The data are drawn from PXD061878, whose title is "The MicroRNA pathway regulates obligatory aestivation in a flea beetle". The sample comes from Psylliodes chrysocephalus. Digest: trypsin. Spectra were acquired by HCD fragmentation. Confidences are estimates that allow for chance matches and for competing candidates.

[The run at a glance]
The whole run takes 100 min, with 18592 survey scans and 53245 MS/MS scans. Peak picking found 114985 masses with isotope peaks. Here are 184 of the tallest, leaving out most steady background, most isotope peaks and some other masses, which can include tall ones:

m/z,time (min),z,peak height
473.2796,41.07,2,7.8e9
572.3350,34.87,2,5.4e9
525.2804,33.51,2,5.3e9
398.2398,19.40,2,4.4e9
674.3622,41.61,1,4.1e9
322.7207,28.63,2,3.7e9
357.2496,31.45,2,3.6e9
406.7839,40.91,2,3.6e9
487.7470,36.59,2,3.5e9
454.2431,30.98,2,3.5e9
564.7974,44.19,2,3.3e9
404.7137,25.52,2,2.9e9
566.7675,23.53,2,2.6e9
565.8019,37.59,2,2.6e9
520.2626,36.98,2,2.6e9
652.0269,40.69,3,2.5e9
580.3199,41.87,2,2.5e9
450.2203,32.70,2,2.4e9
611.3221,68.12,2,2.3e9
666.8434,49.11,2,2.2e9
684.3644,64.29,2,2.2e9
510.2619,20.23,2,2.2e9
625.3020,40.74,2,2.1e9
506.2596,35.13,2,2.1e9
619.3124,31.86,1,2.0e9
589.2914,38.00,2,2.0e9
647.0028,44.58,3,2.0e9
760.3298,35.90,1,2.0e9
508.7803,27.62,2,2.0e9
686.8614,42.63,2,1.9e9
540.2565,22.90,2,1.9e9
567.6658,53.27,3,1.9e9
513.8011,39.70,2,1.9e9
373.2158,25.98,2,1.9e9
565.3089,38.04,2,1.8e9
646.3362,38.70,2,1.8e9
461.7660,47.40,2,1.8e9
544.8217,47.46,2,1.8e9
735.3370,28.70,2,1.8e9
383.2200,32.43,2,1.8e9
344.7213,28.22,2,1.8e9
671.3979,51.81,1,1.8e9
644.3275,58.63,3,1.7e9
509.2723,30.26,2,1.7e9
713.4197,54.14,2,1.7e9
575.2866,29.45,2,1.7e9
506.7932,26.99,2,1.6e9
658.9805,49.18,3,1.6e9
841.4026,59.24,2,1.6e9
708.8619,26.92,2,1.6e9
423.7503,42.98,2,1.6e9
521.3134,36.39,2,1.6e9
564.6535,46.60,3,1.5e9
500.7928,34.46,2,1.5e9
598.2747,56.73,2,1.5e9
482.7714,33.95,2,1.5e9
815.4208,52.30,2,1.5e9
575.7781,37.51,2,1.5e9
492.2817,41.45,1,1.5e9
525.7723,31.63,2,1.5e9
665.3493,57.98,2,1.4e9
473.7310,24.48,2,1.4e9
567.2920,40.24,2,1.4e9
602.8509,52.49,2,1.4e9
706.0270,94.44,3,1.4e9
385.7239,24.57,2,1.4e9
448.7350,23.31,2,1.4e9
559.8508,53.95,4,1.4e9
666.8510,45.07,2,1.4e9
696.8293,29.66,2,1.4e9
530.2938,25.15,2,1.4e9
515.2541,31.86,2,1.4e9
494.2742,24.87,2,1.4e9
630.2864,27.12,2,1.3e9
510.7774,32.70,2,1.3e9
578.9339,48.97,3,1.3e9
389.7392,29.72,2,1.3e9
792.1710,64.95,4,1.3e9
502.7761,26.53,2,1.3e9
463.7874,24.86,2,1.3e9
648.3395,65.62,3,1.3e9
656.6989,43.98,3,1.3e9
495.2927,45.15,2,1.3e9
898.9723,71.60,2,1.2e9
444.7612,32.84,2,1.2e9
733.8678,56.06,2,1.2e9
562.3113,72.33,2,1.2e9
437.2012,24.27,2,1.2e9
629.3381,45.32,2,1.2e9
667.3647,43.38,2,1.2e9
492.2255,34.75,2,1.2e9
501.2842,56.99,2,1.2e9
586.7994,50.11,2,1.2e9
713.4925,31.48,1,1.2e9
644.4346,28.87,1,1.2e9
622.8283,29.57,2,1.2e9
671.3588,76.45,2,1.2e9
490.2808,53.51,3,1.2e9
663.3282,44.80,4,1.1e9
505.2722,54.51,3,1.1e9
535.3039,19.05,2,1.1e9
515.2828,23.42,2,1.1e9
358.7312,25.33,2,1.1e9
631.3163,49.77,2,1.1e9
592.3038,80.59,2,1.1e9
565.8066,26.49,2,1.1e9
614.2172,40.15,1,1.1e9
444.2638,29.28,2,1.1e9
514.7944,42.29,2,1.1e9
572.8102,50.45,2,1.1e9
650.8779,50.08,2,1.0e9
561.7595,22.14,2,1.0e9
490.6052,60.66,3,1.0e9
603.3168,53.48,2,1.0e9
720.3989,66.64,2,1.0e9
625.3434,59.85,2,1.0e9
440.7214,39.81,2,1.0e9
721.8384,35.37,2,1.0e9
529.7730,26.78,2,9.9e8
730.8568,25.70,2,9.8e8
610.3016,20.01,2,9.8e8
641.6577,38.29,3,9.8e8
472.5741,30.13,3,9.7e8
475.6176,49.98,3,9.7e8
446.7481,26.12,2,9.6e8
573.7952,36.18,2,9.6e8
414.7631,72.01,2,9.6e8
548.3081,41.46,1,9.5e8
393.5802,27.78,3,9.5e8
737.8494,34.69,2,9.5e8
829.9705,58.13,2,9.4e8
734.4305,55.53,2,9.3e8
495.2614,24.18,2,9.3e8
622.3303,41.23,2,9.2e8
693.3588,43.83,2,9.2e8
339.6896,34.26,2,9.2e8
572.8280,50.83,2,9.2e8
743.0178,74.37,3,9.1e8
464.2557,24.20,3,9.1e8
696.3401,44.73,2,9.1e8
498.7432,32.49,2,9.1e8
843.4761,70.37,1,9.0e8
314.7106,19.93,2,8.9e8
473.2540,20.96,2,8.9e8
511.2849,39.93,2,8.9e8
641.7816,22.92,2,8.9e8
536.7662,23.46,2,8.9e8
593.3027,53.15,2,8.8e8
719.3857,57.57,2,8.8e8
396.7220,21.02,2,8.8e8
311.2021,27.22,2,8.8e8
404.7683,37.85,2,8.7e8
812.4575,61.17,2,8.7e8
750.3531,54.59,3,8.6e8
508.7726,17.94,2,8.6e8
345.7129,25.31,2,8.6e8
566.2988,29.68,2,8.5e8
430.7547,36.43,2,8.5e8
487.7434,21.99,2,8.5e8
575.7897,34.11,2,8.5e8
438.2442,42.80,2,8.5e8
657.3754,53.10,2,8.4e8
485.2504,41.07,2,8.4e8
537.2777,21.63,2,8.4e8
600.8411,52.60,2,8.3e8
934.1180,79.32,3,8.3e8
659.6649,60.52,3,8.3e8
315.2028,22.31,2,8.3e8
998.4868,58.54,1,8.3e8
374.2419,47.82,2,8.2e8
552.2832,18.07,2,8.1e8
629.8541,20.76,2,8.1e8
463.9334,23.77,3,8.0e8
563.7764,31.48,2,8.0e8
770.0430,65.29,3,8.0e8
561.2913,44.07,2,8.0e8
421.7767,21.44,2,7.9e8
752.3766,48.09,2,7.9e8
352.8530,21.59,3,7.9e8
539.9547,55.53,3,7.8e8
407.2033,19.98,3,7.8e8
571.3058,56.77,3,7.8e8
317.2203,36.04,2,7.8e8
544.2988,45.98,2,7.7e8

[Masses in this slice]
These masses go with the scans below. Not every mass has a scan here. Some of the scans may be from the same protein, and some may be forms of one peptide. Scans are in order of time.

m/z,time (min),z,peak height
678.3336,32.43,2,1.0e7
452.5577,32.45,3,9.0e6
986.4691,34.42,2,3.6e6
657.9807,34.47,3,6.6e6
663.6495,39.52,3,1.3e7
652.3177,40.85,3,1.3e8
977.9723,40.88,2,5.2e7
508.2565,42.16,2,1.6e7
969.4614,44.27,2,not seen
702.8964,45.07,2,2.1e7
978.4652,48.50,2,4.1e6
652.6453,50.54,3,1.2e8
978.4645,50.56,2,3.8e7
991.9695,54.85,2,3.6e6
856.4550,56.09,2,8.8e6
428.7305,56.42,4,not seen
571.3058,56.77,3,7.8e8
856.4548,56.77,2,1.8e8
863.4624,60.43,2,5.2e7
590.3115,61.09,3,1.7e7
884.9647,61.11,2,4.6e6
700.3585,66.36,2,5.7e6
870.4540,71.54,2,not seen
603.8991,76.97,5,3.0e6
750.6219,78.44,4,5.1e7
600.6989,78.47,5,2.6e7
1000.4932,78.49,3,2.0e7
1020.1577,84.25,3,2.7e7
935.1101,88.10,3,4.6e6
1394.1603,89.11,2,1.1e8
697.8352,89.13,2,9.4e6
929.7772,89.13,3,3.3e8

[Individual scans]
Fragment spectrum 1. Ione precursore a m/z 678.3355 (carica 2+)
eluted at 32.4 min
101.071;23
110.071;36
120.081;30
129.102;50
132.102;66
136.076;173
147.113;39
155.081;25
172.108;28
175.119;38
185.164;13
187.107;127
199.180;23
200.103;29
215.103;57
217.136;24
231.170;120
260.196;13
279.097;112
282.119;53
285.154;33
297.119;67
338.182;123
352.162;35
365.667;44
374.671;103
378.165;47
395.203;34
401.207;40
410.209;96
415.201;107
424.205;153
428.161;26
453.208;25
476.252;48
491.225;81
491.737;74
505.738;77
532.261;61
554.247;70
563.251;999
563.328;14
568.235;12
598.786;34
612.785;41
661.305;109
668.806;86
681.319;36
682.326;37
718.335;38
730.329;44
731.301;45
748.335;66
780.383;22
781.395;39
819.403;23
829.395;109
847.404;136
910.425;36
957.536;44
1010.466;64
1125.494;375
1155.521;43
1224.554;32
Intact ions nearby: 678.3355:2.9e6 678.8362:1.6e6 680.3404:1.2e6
Suggested sequence: SGHLHESVYDVL (prob. 99%)
Fragment matches: y1 at 132.102 | y2 at 231.170 | b3 at 282.119 | b4 at 395.203 | b5 at 532.261 | b6 at 661.305 | b7 at 748.335 | b7²⁺ at 374.671 | b8 at 847.404 | b8²⁺ at 424.205 | b9 at 1010.466 | b9²⁺ at 505.738 | b10 at 1125.494 | b10²⁺ at 563.251 | b11 at 1224.554 | b11²⁺ at 612.785 | b7-H2O at 730.329 | b7-H2O²⁺ at 365.667 | b8-H2O at 829.395 | b8-H2O²⁺ at 415.201 | b10-H2O²⁺ at 554.247 | SV internal at 187.107 | DV internal at 215.103 | YD internal at 279.097 | VYD internal at 378.165 | HESV internal at 453.208 | imm(H) at 110.071 | imm(Y) at 136.076

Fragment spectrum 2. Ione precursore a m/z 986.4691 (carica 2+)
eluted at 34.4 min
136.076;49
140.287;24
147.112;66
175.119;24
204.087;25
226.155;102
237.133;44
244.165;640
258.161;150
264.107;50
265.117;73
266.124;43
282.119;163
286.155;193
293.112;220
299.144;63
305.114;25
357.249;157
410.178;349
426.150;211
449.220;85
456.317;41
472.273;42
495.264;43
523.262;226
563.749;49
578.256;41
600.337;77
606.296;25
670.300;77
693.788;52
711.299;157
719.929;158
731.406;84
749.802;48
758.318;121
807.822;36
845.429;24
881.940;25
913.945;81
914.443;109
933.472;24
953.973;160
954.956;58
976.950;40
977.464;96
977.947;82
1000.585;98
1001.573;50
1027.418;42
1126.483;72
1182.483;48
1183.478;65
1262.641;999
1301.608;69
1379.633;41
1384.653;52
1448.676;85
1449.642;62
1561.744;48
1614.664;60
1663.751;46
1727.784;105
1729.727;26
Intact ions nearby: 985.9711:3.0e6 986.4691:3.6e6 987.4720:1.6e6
Suggested sequence: SGHQIM(+15.99)GNGEVMEEVLPK as its M+1 isotope (prob. 99%)
Fragment matches: y1 at 147.112 | y2 at 244.165 | y3 at 357.249 | y4 at 456.317 | y7 at 845.429 | y13 at 1448.676 | y14 at 1561.744 | y16²⁺ at 913.945 | b3 at 282.119 | b4 at 410.178 | b5 at 523.262 | b6 at 670.300 | b10 at 1027.418 | b11 at 1126.483 | b11²⁺ at 563.749 | b13²⁺ at 693.788 | b14²⁺ at 758.318 | b15 at 1614.664 | b16 at 1727.784 | y2-H2O at 226.155 | y16-CH4SO²⁺ at 881.940 | b3-H2O at 264.107 | b6-CH4SO at 606.296 | b14-NH3²⁺ at 749.802 | a5 at 495.264 | prec-CH4SO²⁺ at 953.973 | prec-H2O²⁺ at 976.950 | prec-NH3²⁺ at 977.464 | HQ internal at 266.124 | y16²⁺ 13C at 914.443

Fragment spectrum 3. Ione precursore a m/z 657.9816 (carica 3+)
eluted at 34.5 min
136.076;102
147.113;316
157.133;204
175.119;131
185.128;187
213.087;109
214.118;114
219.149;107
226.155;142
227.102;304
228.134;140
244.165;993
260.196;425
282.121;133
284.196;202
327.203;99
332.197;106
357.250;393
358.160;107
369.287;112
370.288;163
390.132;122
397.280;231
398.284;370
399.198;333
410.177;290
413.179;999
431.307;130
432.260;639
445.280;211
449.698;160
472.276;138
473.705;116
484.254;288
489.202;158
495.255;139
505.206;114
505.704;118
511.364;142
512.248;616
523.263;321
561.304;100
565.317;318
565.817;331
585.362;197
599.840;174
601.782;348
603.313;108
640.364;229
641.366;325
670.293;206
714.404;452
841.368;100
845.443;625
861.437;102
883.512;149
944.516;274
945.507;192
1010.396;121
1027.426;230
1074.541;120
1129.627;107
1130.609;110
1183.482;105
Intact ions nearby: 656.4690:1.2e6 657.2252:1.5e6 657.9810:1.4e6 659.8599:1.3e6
Suggested sequence: SGHQIM(+15.99)GNGEVMEEVLPK as its M+1 isotope (prob. 99%)
Fragment matches: y1 at 147.113 | y2 at 244.165 | y3 at 357.250 | y5 at 585.362 | y6 at 714.404 | y7 at 845.443 | y8 at 944.516 | b3 at 282.121 | b4 at 410.177 | b5 at 523.263 | b6 at 670.293 | b8 at 841.368 | b9²⁺ at 449.698 | b10 at 1027.426 | y2-H2O at 226.155 | b10-NH3 at 1010.396 | b10-H2O²⁺ at 505.206 | b10-NH3²⁺ at 505.704 | EEV internal at 358.160 | MEE internal at 390.132 | EVME internal at 489.202

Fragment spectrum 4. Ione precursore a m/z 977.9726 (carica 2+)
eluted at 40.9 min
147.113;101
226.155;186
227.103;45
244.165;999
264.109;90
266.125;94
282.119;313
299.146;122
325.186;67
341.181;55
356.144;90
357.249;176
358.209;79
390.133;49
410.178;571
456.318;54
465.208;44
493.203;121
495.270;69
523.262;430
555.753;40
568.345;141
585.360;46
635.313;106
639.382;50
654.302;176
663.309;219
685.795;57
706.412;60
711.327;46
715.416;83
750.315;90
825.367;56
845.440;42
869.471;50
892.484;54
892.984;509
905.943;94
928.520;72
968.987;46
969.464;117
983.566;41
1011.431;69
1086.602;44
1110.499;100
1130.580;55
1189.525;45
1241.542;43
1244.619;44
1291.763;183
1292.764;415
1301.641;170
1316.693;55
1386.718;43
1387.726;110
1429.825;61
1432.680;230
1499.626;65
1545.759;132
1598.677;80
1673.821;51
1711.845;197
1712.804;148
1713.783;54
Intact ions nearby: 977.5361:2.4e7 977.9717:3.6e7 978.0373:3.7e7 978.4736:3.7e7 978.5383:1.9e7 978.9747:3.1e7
Suggested sequence: SGHQIMGNGEVMEEVLPK (prob. 99%)
Fragment matches: y1 at 147.113 | y2 at 244.165 | y3 at 357.249 | y4 at 456.318 | y5 at 585.360 | y7 at 845.440 | y10 at 1130.580 | y11 at 1244.619 | y12 at 1301.641 | y13 at 1432.680 | y14 at 1545.759 | y15 at 1673.821 | y16²⁺ at 905.943 | b3 at 282.119 | b4 at 410.178 | b5 at 523.262 | b6 at 654.302 | b7 at 711.327 | b8 at 825.367 | b10 at 1011.431 | b11 at 1110.499 | b11²⁺ at 555.753 | b12 at 1241.542 | b13²⁺ at 685.795 | b14 at 1499.626 | b14²⁺ at 750.315 | y2-H2O at 226.155 | b3-H2O at 264.109 | a5 at 495.270 | prec-NH3²⁺ at 969.464 | HQ internal at 266.125 | MEE internal at 390.133
Probable second peptide in the scan: VAPEEHPVLLTEAPLNPK (2+, m/z 977.53): y3 at 358.209 | y5 at 568.345 | y6 at 639.382 | b6 at 663.309 | y8 at 869.471 | y12 at 1291.763 | b13 at 1386.718

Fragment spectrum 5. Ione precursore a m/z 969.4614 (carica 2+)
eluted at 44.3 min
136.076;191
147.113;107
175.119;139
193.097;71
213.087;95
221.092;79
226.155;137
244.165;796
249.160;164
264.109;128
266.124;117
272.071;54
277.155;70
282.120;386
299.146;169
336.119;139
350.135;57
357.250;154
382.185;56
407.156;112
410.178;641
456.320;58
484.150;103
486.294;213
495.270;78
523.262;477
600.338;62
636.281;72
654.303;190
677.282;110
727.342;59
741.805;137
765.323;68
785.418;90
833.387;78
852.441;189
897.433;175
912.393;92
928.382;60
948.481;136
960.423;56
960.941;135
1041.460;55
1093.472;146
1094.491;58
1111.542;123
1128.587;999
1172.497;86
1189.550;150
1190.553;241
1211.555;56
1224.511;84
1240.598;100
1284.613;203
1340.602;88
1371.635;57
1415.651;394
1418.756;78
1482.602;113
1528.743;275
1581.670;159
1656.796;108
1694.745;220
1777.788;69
Compared with scan 4, the neutral mass is about 17.02 Da lighter. Recurring here: scan 4's b3, b4, b5, b6, y1, y2, y3 and y4. Moved by the same mass, divided by the ion's charge: that scan's b11 to 1093.472, b12 to 1224.511, b13²⁺ to 677.282, b14 to 1482.602, b14²⁺ to 741.805.
Suggested sequence: SGHQIMGN(-17.03)GEVMEEVLPK (prob. 70%)
Fragment matches: y1 at 147.113 | y2 at 244.165 | y3 at 357.250 | y4 at 456.320 | y12 at 1284.613 | y13 at 1415.651 | y14 at 1528.743 | y15 at 1656.796 | y16²⁺ at 897.433 | b3 at 282.120 | b4 at 410.178 | b5 at 523.262 | b6 at 654.303 | b11 at 1093.472 | b12 at 1224.511 | b13²⁺ at 677.282 | b14 at 1482.602 | b14²⁺ at 741.805 | b15 at 1581.670 | b16 at 1694.745 | y2-H2O at 226.155 | b3-H2O at 264.109 | a4 at 382.185 | a5 at 495.270 | prec-NH3²⁺ at 960.941 | HQ internal at 266.124

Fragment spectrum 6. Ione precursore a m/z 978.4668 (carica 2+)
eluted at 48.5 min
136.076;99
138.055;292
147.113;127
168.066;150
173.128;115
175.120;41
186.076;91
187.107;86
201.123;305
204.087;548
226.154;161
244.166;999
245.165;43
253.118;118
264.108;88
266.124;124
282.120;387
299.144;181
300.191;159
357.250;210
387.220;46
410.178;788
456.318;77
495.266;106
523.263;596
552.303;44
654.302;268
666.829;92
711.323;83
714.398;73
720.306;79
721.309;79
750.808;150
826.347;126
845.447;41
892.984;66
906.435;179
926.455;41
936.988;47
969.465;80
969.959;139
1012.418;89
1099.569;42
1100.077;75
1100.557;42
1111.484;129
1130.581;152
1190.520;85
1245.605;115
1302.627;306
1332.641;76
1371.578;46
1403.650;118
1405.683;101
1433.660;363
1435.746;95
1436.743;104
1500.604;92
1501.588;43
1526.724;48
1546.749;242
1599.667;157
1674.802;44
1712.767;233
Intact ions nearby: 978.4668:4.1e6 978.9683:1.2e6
Relative to scan 4, the neutral mass is about 0.99 Da heavier. Shared peaks include scan 4's b6, b7, y1, y2, y3, y4, y7 and y10. Moved by the same mass, divided by the ion's charge: scan 4's b8 to 826.347, b10 to 1012.418, b11 to 1111.484, b14 to 1500.604, b14²⁺ to 750.808.
Suggested sequence: SGHQIMGN(+0.98)GEVMEEVLPK (prob. 99%)
Fragment matches: y1 at 147.113 | y2 at 244.166 | y3 at 357.250 | y4 at 456.318 | y6 at 714.398 | y7 at 845.447 | y10 at 1130.581 | y11 at 1245.605 | y12 at 1302.627 | y13 at 1433.660 | y14 at 1546.749 | y15 at 1674.802 | y16²⁺ at 906.435 | b3 at 282.120 | b4 at 410.178 | b5 at 523.263 | b6 at 654.302 | b7 at 711.323 | b8 at 826.347 | b10 at 1012.418 | b11 at 1111.484 | b13 at 1371.578 | b14 at 1500.604 | b14²⁺ at 750.808 | b15 at 1599.667 | b16 at 1712.767 | y2-H2O at 226.154 | b3-H2O at 264.108 | a5 at 495.266 | prec-H2O²⁺ at 969.465 | prec-NH3²⁺ at 969.959 | HQ internal at 266.124

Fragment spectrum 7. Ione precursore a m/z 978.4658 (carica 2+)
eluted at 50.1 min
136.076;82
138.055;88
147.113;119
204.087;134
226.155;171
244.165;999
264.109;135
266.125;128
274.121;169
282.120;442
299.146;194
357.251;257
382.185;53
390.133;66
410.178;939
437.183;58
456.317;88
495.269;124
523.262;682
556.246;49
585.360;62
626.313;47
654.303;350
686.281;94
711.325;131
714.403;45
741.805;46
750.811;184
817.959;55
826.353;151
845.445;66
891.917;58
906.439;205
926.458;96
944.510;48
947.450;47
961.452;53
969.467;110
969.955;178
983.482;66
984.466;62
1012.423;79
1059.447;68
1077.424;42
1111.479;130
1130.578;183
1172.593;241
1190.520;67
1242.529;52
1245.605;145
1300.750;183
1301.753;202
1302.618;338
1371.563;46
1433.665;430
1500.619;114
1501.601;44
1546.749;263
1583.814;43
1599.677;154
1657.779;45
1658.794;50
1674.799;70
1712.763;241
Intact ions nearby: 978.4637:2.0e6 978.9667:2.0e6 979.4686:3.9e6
The same precursor as scan 6, but 2 min later. Shared peaks include scan 6's y7, y10, y11, y12, y13, y14, y15 and y16²⁺.
Suggested sequence: SGHQIMGN(+0.98)GEVMEEVLPK (prob. 99%)
Fragment matches: y1 at 147.113 | y2 at 244.165 | y3 at 357.251 | y4 at 456.317 | y5 at 585.360 | y6 at 714.403 | y7 at 845.445 | y8 at 944.510 | y10 at 1130.578 | y11 at 1245.605 | y12 at 1302.618 | y13 at 1433.665 | y14 at 1546.749 | y15 at 1674.799 | y16²⁺ at 906.439 | b3 at 282.120 | b4 at 410.178 | b5 at 523.262 | b6 at 654.303 | b7 at 711.325 | b8 at 826.353 | b10 at 1012.423 | b11 at 1111.479 | b11²⁺ at 556.246 | b12 at 1242.529 | b13 at 1371.563 | b13²⁺ at 686.281 | b14 at 1500.619 | b14²⁺ at 750.811 | b15 at 1599.677 | b16 at 1712.763 | y2-H2O at 226.155 | y15-NH3 at 1657.779 | b3-H2O at 264.109 | b14-H2O²⁺ at 741.805 | a4 at 382.185 | a5 at 495.269 | prec-H2O²⁺ at 969.467 | prec-NH3²⁺ at 969.955 | HQ internal at 266.125 | MEE internal at 390.133 | y15-NH3 13C at 1658.794

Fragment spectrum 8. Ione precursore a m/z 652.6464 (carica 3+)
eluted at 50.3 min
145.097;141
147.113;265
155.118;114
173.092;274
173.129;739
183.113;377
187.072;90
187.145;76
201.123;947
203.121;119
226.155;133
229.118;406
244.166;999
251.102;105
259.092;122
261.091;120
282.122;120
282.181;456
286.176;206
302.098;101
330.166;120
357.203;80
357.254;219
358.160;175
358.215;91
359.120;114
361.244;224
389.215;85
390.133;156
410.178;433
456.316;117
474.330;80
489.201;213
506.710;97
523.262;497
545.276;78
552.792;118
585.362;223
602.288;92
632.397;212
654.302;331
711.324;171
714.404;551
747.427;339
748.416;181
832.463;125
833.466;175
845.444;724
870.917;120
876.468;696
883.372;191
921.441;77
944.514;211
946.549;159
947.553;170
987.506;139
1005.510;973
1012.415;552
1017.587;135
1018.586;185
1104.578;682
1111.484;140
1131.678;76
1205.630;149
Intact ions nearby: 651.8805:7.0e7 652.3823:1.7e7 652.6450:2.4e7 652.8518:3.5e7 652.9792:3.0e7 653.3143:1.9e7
The same neutral mass as scan 7, at another charge and at about the same time. Recurring here: scan 7's y1, y2, y3, y4, y5, y6, y7 and y8.
Suggested sequence: SGHQIMGN(+0.98)GEVMEEVLPK (prob. 95%)
Fragment matches: y1 at 147.113 | y2 at 244.166 | y3 at 357.254 | y4 at 456.316 | y5 at 585.362 | y6 at 714.404 | y7 at 845.444 | y8 at 944.514 | b3 at 282.122 | b4 at 410.178 | b5 at 523.262 | b6 at 654.302 | b7 at 711.324 | b9 at 883.372 | b10 at 1012.415 | b10²⁺ at 506.710 | b11 at 1111.484 | y2-H2O at 226.155 | N(+0.98)GE internal at 302.098 | EEV internal at 358.160 | GN(+0.98)GE internal at 359.120 | MEE internal at 390.133 | EVME internal at 489.201

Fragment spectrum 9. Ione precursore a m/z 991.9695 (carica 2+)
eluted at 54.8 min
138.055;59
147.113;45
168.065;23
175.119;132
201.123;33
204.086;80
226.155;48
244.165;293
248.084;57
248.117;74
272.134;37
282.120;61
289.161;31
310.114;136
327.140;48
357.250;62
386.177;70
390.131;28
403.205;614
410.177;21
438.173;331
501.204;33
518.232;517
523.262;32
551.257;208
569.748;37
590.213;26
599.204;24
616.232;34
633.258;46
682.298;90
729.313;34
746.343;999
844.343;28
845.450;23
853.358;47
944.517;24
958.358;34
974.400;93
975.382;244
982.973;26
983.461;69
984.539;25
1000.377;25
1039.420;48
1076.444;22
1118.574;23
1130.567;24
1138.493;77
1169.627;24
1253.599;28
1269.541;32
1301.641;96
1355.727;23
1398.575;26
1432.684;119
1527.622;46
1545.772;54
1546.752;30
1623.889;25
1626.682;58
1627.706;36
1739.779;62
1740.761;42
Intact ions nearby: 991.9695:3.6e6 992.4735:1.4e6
Against scan 4, this peptide measures about 27.99 Da heavier. Shared peaks include that scan's y1, y2, y3, y7, y10, y12, y13 and y14. Shifted by that mass: scan 4's b3 to 310.114, b4 to 438.173, b5 to 551.257, b6 to 682.298, b8 to 853.358.
Suggested sequence: S(+27.99)GHQIMGNGEVMEEVLPK (prob. 70%); alternatively (+27.99)-SGHQIMGNGEVMEEVLPK (prob. 15%)
Fragment matches (first sequence): y1 at 147.113 | y2 at 244.165 | y3 at 357.250 | y7 at 845.450 | y8 at 944.517 | y10 at 1130.567 | y12 at 1301.641 | y13 at 1432.684 | y14 at 1545.772 | b3 at 310.114 | b4 at 438.173 | b5 at 551.257 | b6 at 682.298 | b8 at 853.358 | b10 at 1039.420 | b11 at 1138.493 | b11²⁺ at 569.748 | b12 at 1269.541 | b13 at 1398.575 | b14 at 1527.622 | b15 at 1626.682 | b16 at 1739.779 | y2-H2O at 226.155 | a3 at 282.120 | a4 at 410.177 | a5 at 523.262 | prec-H2O²⁺ at 982.973 | prec-NH3²⁺ at 983.461 | MEE internal at 390.131

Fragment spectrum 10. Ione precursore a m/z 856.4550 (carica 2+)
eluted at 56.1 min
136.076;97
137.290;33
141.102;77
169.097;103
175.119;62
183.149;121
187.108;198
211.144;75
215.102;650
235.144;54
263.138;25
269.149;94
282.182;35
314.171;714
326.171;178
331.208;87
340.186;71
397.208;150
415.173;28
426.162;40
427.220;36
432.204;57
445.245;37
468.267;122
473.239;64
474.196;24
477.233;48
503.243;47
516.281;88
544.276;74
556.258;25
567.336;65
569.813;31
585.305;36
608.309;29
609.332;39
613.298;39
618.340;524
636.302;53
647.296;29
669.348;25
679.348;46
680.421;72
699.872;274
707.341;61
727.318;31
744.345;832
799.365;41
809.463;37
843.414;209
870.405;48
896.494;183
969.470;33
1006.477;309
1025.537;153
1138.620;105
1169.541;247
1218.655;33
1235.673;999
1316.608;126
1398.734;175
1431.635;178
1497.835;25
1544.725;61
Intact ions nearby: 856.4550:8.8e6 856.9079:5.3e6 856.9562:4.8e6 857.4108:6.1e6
Suggested sequence: DVVYPLESELVHGVR (prob. 99%)
Fragment matches: y1 at 175.119 | y3 at 331.208 | y4 at 468.267 | y5 at 567.336 | y6 at 680.421 | y7 at 809.463 | y8 at 896.494 | y9 at 1025.537 | y10 at 1138.620 | y10²⁺ at 569.813 | y11 at 1235.673 | y11²⁺ at 618.340 | y12 at 1398.734 | y12²⁺ at 699.872 | b2 at 215.102 | b3 at 314.171 | b4 at 477.233 | y11-NH3 at 1218.655 | y11-H2O²⁺ at 609.332 | a2 at 187.108 | PL-CO internal at 183.149 | PL internal at 211.144 | VY-CO internal at 235.144 | VY internal at 263.138 | PLE internal at 340.186 | PLES internal at 427.220 | PLESE internal at 556.258 | PLESEL internal at 669.348 | imm(Y) at 136.076
Probable second peptide in the scan: APIDFYYVPGSAPC(+57.02)R (2+, m/z 856.91): b2 at 169.097 | b3 at 282.182 | b4 at 397.208 | y3 at 432.204 | y4 at 503.243 | b5 at 544.276 | y6 at 647.296 | b6 at 707.341 | y7 at 744.345 | y8 at 843.414 | b7 at 870.405 | b8 at 969.470 | y9 at 1006.477 | y10 at 1169.541 | y11 at 1316.608 | y12 at 1431.635 | y13 at 1544.725

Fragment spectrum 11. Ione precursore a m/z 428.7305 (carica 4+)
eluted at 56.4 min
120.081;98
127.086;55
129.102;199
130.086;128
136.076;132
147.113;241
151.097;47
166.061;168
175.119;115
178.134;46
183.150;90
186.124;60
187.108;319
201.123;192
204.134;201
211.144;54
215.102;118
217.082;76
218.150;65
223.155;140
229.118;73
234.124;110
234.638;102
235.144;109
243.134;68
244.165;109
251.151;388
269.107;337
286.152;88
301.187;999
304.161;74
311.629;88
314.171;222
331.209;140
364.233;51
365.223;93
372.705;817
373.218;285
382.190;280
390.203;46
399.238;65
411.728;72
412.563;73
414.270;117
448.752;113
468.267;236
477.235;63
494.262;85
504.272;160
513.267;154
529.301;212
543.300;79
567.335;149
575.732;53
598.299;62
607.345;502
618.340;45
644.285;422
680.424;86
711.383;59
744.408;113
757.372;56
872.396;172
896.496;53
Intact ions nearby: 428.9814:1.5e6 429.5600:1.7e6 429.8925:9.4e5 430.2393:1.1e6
The same neutral mass as scan 10, at another charge and at about the same time. The peaks in common include scan 10's b4, y1, y3, y4, y5, y6, y8 and y11²⁺.
Suggested sequence: DVVYPLESELVHGVR (prob. 99%)
Fragment matches: y1 at 175.119 | y3 at 331.209 | y4 at 468.267 | y4²⁺ at 234.638 | y5 at 567.335 | y6 at 680.424 | y8 at 896.496 | y8²⁺ at 448.752 | y9²⁺ at 513.267 | y11²⁺ at 618.340 | y11³⁺ at 412.563 | b2 at 215.102 | b3 at 314.171 | b4 at 477.235 | y9-H2O²⁺ at 504.272 | a2 at 187.108 | imm(Y) at 136.076

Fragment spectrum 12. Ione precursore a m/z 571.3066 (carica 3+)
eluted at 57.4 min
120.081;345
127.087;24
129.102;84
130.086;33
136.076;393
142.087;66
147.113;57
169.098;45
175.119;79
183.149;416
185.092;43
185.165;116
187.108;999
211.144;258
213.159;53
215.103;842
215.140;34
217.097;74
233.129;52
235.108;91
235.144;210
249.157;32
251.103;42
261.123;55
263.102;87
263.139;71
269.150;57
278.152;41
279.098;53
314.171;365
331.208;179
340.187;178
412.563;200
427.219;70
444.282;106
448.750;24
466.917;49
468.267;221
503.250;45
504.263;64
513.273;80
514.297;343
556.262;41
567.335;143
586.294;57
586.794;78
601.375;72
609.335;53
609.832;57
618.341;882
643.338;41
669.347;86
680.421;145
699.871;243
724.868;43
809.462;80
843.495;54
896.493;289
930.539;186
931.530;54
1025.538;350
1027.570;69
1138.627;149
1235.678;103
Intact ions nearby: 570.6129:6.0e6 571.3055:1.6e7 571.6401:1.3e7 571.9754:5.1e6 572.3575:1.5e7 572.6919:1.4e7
The same neutral mass as scan 10, at another charge. Recurring here: scan 10's y6, y7, y8, y9, y10, y11, y11²⁺ and y12²⁺.
Suggested sequence: DVVYPLESELVHGVR (prob. 99%)
Fragment matches: y1 at 175.119 | y3 at 331.208 | y4 at 468.267 | y5 at 567.335 | y6 at 680.421 | y7 at 809.462 | y8 at 896.493 | y8²⁺ at 448.750 | y9 at 1025.538 | y9²⁺ at 513.273 | y10 at 1138.627 | y11 at 1235.678 | y11²⁺ at 618.341 | y12²⁺ at 699.871 | y12³⁺ at 466.917 | b2 at 215.103 | b3 at 314.171 | y9-H2O²⁺ at 504.263 | y11-H2O²⁺ at 609.335 | y11-NH3²⁺ at 609.832 | a2 at 187.108 | PL-CO internal at 183.149 | LV-CO internal at 185.165 | PL internal at 211.144 | LV internal at 213.159 | YP-CO internal at 233.129 | VY-CO internal at 235.144 | YP internal at 261.123 | VY internal at 263.139 | PLE internal at 340.187 | PLES internal at 427.219 | YPLE internal at 503.250 | PLESE internal at 556.262 | PLESEL internal at 669.347 | imm(Y) at 136.076

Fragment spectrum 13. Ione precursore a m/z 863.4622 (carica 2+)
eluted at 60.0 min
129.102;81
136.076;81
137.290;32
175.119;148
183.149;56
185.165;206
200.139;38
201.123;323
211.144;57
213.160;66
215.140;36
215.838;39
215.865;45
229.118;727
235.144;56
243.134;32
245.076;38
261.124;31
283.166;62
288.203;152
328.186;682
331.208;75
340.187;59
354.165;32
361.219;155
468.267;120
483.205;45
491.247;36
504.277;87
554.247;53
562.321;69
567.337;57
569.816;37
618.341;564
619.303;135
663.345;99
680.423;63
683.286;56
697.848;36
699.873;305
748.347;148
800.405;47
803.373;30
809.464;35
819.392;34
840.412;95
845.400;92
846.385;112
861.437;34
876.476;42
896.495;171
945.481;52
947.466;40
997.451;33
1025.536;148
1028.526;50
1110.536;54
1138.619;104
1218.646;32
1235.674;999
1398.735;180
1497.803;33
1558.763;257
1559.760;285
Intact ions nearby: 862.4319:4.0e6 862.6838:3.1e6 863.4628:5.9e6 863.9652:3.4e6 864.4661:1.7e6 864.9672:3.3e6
Suggested sequence: not identified

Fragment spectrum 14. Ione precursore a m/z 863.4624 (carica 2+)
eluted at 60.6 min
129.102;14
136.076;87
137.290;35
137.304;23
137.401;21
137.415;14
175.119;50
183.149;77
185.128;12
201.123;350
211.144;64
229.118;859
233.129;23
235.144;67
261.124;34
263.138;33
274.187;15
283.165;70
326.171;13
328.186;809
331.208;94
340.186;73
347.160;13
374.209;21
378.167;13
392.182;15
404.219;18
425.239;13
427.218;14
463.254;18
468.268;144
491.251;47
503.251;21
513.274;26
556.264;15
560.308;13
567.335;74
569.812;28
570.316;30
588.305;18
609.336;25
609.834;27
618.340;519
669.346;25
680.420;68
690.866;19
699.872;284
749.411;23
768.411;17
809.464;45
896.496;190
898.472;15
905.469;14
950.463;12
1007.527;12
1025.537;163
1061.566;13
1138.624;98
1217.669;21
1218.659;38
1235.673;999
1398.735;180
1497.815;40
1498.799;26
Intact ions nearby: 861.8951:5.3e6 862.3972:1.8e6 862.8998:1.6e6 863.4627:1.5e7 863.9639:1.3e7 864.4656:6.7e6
Suggested sequence: no reliable match

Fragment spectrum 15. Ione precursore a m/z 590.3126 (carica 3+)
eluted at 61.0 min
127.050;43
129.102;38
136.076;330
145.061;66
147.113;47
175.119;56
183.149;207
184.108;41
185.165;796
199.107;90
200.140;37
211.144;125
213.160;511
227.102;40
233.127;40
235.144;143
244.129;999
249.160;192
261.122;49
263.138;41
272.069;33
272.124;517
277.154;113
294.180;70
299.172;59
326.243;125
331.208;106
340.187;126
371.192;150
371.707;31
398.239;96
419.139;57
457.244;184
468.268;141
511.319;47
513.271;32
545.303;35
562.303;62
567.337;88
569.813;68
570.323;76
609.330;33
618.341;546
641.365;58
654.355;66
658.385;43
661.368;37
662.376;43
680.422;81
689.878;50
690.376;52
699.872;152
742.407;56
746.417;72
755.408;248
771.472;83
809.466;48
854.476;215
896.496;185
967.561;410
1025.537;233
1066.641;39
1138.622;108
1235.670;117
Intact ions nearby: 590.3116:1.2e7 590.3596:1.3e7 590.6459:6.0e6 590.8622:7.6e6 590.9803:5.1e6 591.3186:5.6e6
Against scan 12, this peptide measures about 57.02 Da heavier. Shared peaks include that scan's y7, y8, y9, y9²⁺, y10, y11, y11²⁺ and y12²⁺. Shifted by that mass: that scan's b2 to 272.124, b3 to 371.192.
Suggested sequence: (+57.02)-DVVYPLESELVHGVR (prob. 55%); alternatively D(+57.02)VVYPLESELVHGVR (prob. 10%)
Fragment matches (first sequence): y1 at 175.119 | y3 at 331.208 | y4 at 468.268 | y5 at 567.337 | y6 at 680.422 | y7 at 809.466 | y8 at 896.496 | y9 at 1025.537 | y9²⁺ at 513.271 | y10 at 1138.622 | y10²⁺ at 569.813 | y11 at 1235.670 | y11²⁺ at 618.341 | y12²⁺ at 699.872 | b2 at 272.124 | b3 at 371.192 | y11-H2O²⁺ at 609.330 | a1 at 145.061 | a2 at 244.129 | PL-CO internal at 183.149 | LV-CO internal at 185.165 | PL internal at 211.144 | LV internal at 213.160 | YP-CO internal at 233.127 | VY-CO internal at 235.144 | YP internal at 261.122 | VY internal at 263.138 | PLE internal at 340.187 | imm(Y) at 136.076

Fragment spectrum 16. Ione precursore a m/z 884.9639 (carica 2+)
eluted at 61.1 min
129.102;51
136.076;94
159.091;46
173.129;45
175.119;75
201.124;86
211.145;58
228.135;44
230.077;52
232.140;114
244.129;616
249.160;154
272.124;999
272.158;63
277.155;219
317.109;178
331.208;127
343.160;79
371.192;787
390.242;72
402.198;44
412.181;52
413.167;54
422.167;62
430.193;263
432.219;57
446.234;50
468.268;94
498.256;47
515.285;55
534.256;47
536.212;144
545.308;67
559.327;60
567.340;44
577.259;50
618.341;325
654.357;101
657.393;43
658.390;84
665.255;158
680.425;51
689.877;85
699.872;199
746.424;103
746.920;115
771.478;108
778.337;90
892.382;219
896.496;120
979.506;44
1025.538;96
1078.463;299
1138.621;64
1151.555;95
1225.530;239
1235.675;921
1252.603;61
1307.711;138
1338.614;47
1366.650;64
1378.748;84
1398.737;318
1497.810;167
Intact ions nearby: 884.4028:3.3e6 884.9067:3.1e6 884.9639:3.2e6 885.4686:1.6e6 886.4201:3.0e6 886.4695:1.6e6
Against scan 12, the neutral mass is about 57.02 Da heavier. Shared peaks include scan 12's y5, y6, y8, y9, y10, y11, y11²⁺ and y12²⁺. Shifted by that mass: that scan's b2 to 272.124, b3 to 371.192.
Suggested sequence: (+57.02)-DVVYPLESELVHGVR (prob. 65%)
Fragment matches: y1 at 175.119 | y3 at 331.208 | y4 at 468.268 | y5 at 567.340 | y6 at 680.425 | y8 at 896.496 | y9 at 1025.538 | y10 at 1138.621 | y11 at 1235.675 | y11²⁺ at 618.341 | y12 at 1398.737 | y12²⁺ at 699.872 | y13 at 1497.810 | b2 at 272.124 | b3 at 371.192 | b4 at 534.256 | a2 at 244.129 | PL internal at 211.145 | imm(Y) at 136.076

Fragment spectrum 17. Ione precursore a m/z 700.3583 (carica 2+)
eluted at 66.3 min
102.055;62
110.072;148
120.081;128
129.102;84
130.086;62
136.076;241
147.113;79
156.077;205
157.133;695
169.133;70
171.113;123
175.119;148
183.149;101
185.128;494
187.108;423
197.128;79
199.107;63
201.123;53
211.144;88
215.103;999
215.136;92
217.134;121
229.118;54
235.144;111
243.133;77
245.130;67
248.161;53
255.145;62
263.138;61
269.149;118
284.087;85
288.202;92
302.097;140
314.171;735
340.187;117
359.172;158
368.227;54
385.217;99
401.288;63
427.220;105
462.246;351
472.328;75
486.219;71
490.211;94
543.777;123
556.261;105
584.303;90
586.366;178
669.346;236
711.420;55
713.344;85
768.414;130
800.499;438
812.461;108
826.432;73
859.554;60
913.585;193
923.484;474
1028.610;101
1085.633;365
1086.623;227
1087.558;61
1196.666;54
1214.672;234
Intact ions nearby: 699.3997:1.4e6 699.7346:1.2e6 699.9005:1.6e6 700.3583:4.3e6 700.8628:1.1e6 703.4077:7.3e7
Against scan 11, the neutral mass is about 312.19 Da lighter. Shared peaks include that scan's b2 and b3. Shifted by that mass, divided by the ion's charge: that scan's y4 to 156.077 (y1 here), y5 to 255.145 (y2 here), y6 to 368.227 (y3 here), y8 to 584.303 (y5 here), y11²⁺ to 462.246 (y8²⁺ here).
Suggested sequence: DVVYPLESELVH (prob. 99%)
Fragment matches: y1 at 156.077 | y2 at 255.145 | y3 at 368.227 | y5 at 584.303 | y6 at 713.344 | y7 at 826.432 | y8 at 923.484 | y8²⁺ at 462.246 | y9²⁺ at 543.777 | b2 at 215.103 | b3 at 314.171 | a2 at 187.108 | PLE internal at 340.187 | PLES internal at 427.220 | PLESE internal at 556.261 | PLESEL internal at 669.346 | imm(E) at 102.055 | imm(H) at 110.072 | imm(Y) at 136.076

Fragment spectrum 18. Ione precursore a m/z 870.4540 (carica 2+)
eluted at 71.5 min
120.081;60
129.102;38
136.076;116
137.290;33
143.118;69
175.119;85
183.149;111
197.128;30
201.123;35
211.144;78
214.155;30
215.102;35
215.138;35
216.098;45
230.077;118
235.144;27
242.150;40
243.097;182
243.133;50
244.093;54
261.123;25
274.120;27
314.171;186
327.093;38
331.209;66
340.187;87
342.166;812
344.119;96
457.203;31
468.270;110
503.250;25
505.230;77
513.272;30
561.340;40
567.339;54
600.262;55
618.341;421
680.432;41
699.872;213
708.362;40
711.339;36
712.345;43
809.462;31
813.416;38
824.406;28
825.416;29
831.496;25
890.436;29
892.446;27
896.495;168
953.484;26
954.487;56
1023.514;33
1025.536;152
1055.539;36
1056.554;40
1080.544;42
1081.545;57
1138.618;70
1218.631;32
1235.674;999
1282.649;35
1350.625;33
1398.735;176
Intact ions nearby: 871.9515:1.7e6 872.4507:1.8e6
Compared with scan 12, this peptide measures about 28.00 Da heavier. The peaks in common include that scan's y7, y8, y9, y9²⁺, y10, y11, y11²⁺ and y12²⁺. Shifted by that mass: scan 12's b2 to 243.097, b3 to 342.166.
Suggested sequence: (+27.99)-DVVYPLESELVHGVR (prob. 85%)
Fragment matches: y1 at 175.119 | y3 at 331.209 | y4 at 468.270 | y5 at 567.339 | y7 at 809.462 | y8 at 896.495 | y9 at 1025.536 | y9²⁺ at 513.272 | y10 at 1138.618 | y11 at 1235.674 | y11²⁺ at 618.341 | y12 at 1398.735 | y12²⁺ at 699.872 | b2 at 243.097 | b3 at 342.166 | b4 at 505.230 | a2 at 215.102 | a3 at 314.171 | PL-CO internal at 183.149 | PL internal at 211.144 | LE-CO internal at 215.138 | LE internal at 243.133 | YP internal at 261.123 | PLE internal at 340.187 | YPLE internal at 503.250 | imm(Y) at 136.076

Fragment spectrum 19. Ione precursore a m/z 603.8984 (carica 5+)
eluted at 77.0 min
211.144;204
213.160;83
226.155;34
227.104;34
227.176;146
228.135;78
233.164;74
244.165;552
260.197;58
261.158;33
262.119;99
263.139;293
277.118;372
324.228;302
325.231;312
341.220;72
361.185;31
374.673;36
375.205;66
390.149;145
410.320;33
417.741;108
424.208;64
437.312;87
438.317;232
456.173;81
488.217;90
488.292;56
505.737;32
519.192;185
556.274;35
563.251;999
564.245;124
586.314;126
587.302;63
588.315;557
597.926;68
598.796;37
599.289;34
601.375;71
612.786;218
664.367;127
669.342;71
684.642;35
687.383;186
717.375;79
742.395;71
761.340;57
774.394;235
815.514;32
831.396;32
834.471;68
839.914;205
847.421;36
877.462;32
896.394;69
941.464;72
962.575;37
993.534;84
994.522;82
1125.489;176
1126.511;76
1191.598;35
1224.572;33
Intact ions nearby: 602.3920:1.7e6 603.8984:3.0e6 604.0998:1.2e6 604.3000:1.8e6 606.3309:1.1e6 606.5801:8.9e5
Compared with scan 1, this peptide measures about 1659.80 Da heavier. Recurring here: scan 1's b7²⁺, b8, b8²⁺, b9²⁺, b10, b10²⁺, b11 and b11²⁺.
Suggested sequence: SGHLHESVYDVLMNLEHLYM(+15.99)IEELK (prob. 90%)
Fragment matches: y2 at 260.197 | y7 at 941.464 | y9 at 1191.598 | y11²⁺ at 717.375 | y12²⁺ at 774.394 | y13²⁺ at 839.914 | y16³⁺ at 669.342 | b7²⁺ at 374.673 | b8 at 847.421 | b8²⁺ at 424.208 | b9²⁺ at 505.737 | b10 at 1125.489 | b10²⁺ at 563.251 | b11 at 1224.572 | b11²⁺ at 612.786 | y7-CH4SO at 877.462 | y9-H2O²⁺ at 587.302 | y12-CH4SO²⁺ at 742.395 | y13-NH3²⁺ at 831.396 | MNLE internal at 488.217

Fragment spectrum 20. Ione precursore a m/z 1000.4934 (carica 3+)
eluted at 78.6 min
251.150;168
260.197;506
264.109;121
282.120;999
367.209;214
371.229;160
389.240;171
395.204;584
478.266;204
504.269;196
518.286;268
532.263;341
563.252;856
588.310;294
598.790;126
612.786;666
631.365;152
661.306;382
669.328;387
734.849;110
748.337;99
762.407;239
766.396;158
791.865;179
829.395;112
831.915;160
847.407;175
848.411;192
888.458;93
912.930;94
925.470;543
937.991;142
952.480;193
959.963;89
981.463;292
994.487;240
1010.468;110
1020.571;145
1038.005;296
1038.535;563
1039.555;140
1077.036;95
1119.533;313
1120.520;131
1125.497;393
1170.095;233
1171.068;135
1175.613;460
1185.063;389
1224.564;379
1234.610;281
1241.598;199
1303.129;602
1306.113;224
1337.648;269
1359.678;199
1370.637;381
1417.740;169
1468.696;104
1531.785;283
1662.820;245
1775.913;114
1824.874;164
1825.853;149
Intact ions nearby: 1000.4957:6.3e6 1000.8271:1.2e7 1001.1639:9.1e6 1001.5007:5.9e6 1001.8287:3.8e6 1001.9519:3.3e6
Against scan 19, this peptide measures about 16.00 Da lighter. Shared peaks include that scan's b8, b10, b10²⁺, b11, b11²⁺ and y2. Moved by the same mass, divided by the ion's charge: that scan's y7 to 925.470, y9 to 1175.613, y12²⁺ to 766.396, y13²⁺ to 831.915.
Suggested sequence: SGHLHESVYDVLMNLEHLYMIEELK (prob. 99%)
Fragment matches: y2 at 260.197 | y3 at 389.240 | y4 at 518.286 | y5 at 631.365 | y6 at 762.407 | y7 at 925.470 | y9 at 1175.613 | y9²⁺ at 588.310 | y11 at 1417.740 | y12 at 1531.785 | y12²⁺ at 766.396 | y13 at 1662.820 | y13²⁺ at 831.915 | y14 at 1775.913 | y14²⁺ at 888.458 | y15²⁺ at 937.991 | y17²⁺ at 1077.036 | y19²⁺ at 1170.095 | y20²⁺ at 1234.610 | y21²⁺ at 1303.129 | y22²⁺ at 1359.678 | y23³⁺ at 952.480 | b3 at 282.120 | b4 at 395.204 | b5 at 532.263 | b6 at 661.306 | b7 at 748.337 | b8 at 847.407 | b9 at 1010.468 | b10 at 1125.497 | b10²⁺ at 563.252 | b11 at 1224.564 | b11²⁺ at 612.786 | b12 at 1337.648 | b12²⁺ at 669.328 | b13 at 1468.696 | b13²⁺ at 734.849 | b14²⁺ at 791.865 | b15²⁺ at 848.411 | b16 at 1824.874 | b16²⁺ at 912.930 | b17²⁺ at 981.463 | b18²⁺ at 1038.005 | b19²⁺ at 1119.533 | b20²⁺ at 1185.063 | b21²⁺ at 1241.598 | b22²⁺ at 1306.113 | b23²⁺ at 1370.637 | y3-H2O at 371.229 | b3-H2O at 264.109 | b8-H2O at 829.395 | a4 at 367.209 | a5 at 504.269 | prec-H2O³⁺ at 994.487 | HL internal at 251.150

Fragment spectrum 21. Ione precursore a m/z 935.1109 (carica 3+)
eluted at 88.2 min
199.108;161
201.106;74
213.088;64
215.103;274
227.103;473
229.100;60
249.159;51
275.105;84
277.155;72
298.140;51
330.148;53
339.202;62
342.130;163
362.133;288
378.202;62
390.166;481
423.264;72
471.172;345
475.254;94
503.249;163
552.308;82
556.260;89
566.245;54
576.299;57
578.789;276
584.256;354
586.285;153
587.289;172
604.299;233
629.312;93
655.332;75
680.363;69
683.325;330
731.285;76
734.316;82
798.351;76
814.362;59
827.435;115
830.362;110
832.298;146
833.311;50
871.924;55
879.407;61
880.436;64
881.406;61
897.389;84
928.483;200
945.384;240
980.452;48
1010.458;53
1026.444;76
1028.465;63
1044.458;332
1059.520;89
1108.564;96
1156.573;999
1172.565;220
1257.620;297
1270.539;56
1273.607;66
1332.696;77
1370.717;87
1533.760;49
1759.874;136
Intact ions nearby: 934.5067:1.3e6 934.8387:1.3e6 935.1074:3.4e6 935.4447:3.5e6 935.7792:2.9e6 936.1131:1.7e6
Suggested sequence: DVM(+15.99)PDEEIVPEYLTPMTFQEYLK (prob. 99%)
Fragment matches: y3 at 423.264 | y4 at 552.308 | y5 at 680.363 | y6 at 827.435 | y7 at 928.483 | y8 at 1059.520 | y9 at 1156.573 | y9²⁺ at 578.789 | y10 at 1257.620 | y10²⁺ at 629.312 | y11 at 1370.717 | y12 at 1533.760 | y14 at 1759.874 | y14²⁺ at 880.436 | b2 at 215.103 | b3 at 362.133 | b7 at 832.298 | b8 at 945.384 | b9 at 1044.458 | b11 at 1270.539 | y14-NH3²⁺ at 871.924 | b3-CH4SO at 298.140 | b9-CH4SO at 980.452 | b9-H2O at 1026.444 | TP internal at 199.108 | PM-CO internal at 201.106 | PD internal at 213.088 | PE internal at 227.103 | PM internal at 229.100 | YL-CO internal at 249.159 | YL internal at 277.155 | TPM internal at 330.148 | PDE internal at 342.130 | YLT internal at 378.202 | PEY internal at 390.166 | PDEE internal at 471.172 | YLTP internal at 475.254 | PEYL internal at 503.249 | PDEEI internal at 584.256 | PEYLT internal at 604.299 | PDEEIV internal at 683.325 | PMTFQE internal at 734.316

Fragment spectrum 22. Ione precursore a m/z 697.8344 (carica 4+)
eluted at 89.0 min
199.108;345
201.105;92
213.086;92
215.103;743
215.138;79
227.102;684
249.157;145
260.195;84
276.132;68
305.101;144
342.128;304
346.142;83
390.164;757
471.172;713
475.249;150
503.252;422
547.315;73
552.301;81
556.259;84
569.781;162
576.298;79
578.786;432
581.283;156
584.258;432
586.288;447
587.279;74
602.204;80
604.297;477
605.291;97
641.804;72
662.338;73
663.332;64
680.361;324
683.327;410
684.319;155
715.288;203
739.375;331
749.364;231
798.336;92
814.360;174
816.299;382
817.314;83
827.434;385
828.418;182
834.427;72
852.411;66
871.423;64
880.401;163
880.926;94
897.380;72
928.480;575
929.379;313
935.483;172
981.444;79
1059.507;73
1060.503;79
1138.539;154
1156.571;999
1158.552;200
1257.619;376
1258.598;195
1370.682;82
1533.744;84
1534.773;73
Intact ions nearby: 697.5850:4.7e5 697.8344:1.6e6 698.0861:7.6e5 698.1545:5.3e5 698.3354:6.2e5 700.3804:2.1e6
Suggested sequence: DVMPDEEIVPEYLTPMTFQEYLK as its M+1 isotope (prob. 99%)
Fragment matches: y2 at 260.195 | y4 at 552.301 | y5 at 680.361 | y6 at 827.434 | y7 at 928.480 | y8 at 1059.507 | y9 at 1156.571 | y9²⁺ at 578.786 | y10 at 1257.619 | y11 at 1370.682 | y12 at 1533.744 | b2 at 215.103 | b3 at 346.142 | b7 at 816.299 | b8 at 929.379 | y5-H2O at 662.338 | y5-NH3 at 663.332 | y9-H2O at 1138.539 | y9-H2O²⁺ at 569.781 | y14-H2O²⁺ at 871.423 | PDE internal at 342.128 | PEY internal at 390.164 | PDEE internal at 471.172 | YLTP internal at 475.249 | PDEEI internal at 584.258 | PEYLT internal at 604.297 | y8 13C at 1060.503

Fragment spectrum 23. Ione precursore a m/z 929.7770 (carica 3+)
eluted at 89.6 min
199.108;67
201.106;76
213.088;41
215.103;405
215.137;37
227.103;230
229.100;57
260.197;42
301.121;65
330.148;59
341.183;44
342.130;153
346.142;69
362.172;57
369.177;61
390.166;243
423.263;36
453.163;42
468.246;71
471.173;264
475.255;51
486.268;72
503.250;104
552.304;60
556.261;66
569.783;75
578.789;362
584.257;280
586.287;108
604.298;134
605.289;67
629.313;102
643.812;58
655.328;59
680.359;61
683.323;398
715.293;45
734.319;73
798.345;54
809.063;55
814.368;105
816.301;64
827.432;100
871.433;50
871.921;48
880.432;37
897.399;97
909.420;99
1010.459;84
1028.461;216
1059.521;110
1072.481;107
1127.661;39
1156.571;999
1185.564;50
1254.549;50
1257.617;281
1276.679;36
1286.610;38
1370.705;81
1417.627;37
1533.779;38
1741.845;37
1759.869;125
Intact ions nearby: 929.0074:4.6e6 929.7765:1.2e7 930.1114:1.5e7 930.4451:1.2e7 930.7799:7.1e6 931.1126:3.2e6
Against scan 21, the neutral mass is about 16.00 Da lighter. The peaks in common include that scan's y9, y9²⁺, y10, y10²⁺, y11, y12, y14 and y14²⁺. Shifted by that mass: scan 21's b7 to 816.301, b9 to 1028.461, b11 to 1254.549.
Suggested sequence: DVMPDEEIVPEYLTPMTFQEYLK (prob. 99%)
Fragment matches: y2 at 260.197 | y3 at 423.263 | y4 at 552.304 | y5 at 680.359 | y6 at 827.432 | y8 at 1059.521 | y9 at 1156.571 | y9²⁺ at 578.789 | y10 at 1257.617 | y10²⁺ at 629.313 | y11 at 1370.705 | y12 at 1533.779 | y14 at 1759.869 | y14²⁺ at 880.432 | b2 at 215.103 | b3 at 346.142 | b7 at 816.301 | b9 at 1028.461 | b11 at 1254.549 | b12 at 1417.627 | y9-H2O²⁺ at 569.783 | y14-H2O at 1741.845 | y14-H2O²⁺ at 871.433 | y14-NH3²⁺ at 871.921 | b9-H2O at 1010.459 | TP internal at 199.108 | MP-CO internal at 201.106 | PD internal at 213.088 | LT internal at 215.137 | PE internal at 227.103 | MP internal at 229.100 | TPM internal at 330.148 | PDE internal at 342.130 | PEY internal at 390.166 | PDEE internal at 471.173 | YLTP internal at 475.255 | PEYL internal at 503.250 | PDEEI internal at 584.257 | PEYLT internal at 604.298 | PDEEIV internal at 683.323 | PMTFQE internal at 734.319

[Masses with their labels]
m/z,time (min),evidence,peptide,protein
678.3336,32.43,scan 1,SGHLHESVYDVL,Uncharacterized protein (A0A9P0CJC7)
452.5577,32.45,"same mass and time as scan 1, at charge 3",SGHLHESVYDVL,Uncharacterized protein (A0A9P0CJC7)
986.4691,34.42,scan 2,SGHQIM(+15.99)GNGEVMEEVLPK as its M+1 isotope,Uncharacterized protein (A0A9P0CJC7)
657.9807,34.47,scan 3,SGHQIM(+15.99)GNGEVMEEVLPK as its M+1 isotope,Uncharacterized protein (A0A9P0CJC7)
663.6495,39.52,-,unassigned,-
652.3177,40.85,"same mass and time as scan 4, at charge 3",SGHQIMGNGEVMEEVLPK,Uncharacterized protein (A0A9P0CJC7)
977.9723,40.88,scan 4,SGHQIMGNGEVMEEVLPK,Uncharacterized protein (A0A9P0CJC7)
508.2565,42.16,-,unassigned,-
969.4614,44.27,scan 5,SGHQIMGN(-17.03)GEVMEEVLPK (uncertain),"Uncharacterized protein (A0A9P0CJC7), if the peptide is right"
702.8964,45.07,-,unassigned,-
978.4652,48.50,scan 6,SGHQIMGN(+0.98)GEVMEEVLPK,Uncharacterized protein (A0A9P0CJC7)
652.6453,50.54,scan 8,SGHQIMGN(+0.98)GEVMEEVLPK,Uncharacterized protein (A0A9P0CJC7)
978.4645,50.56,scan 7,SGHQIMGN(+0.98)GEVMEEVLPK,Uncharacterized protein (A0A9P0CJC7)
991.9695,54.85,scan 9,S(+27.99)GHQIMGNGEVMEEVLPK (site uncertain),Uncharacterized protein (A0A9P0CJC7)
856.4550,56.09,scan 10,DVVYPLESELVHGVR,Uncharacterized protein (A0A9P0CJC7)
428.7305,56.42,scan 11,DVVYPLESELVHGVR,Uncharacterized protein (A0A9P0CJC7)
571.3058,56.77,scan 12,DVVYPLESELVHGVR,Uncharacterized protein (A0A9P0CJC7)
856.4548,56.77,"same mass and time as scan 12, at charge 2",DVVYPLESELVHGVR,Uncharacterized protein (A0A9P0CJC7)
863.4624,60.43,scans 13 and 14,unassigned,-
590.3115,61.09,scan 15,(+57.02)-DVVYPLESELVHGVR (uncertain),"Uncharacterized protein (A0A9P0CJC7), if the peptide is right"
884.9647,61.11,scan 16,(+57.02)-DVVYPLESELVHGVR (uncertain),"Uncharacterized protein (A0A9P0CJC7), if the peptide is right"
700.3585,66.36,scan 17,DVVYPLESELVH,Uncharacterized protein (A0A9P0CJC7)
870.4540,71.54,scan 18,(+27.99)-DVVYPLESELVHGVR,Uncharacterized protein (A0A9P0CJC7)
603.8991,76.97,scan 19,SGHLHESVYDVLMNLEHLYM(+15.99)IEELK,Uncharacterized protein (A0A9P0CJC7)
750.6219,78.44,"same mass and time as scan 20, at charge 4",SGHLHESVYDVLMNLEHLYMIEELK,Uncharacterized protein (A0A9P0CJC7)
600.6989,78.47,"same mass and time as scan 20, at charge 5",SGHLHESVYDVLMNLEHLYMIEELK,Uncharacterized protein (A0A9P0CJC7)
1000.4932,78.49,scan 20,SGHLHESVYDVLMNLEHLYMIEELK,Uncharacterized protein (A0A9P0CJC7)
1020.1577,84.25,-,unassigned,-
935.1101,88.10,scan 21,DVM(+15.99)PDEEIVPEYLTPMTFQEYLK,Uncharacterized protein (A0A9P0CJC7)
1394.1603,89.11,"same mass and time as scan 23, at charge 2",DVMPDEEIVPEYLTPMTFQEYLK,Uncharacterized protein (A0A9P0CJC7)
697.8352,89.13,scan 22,DVMPDEEIVPEYLTPMTFQEYLK as its M+1 isotope,Uncharacterized protein (A0A9P0CJC7)
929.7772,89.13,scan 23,DVMPDEEIVPEYLTPMTFQEYLK,Uncharacterized protein (A0A9P0CJC7)

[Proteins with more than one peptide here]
- Scans 1, 2, 3, 4, 6, 7, 8, 9, 10, 11, 12, 17, 18, 19, 20, 21, 22 and 23: 6 peptides of Uncharacterized protein (PSYICH_LOCUS1754, A0A9P0CJC7). These scans cover residues 138-180 and 185-222 of its 466 residues. Scans 5, 15 and 16 may belong here too.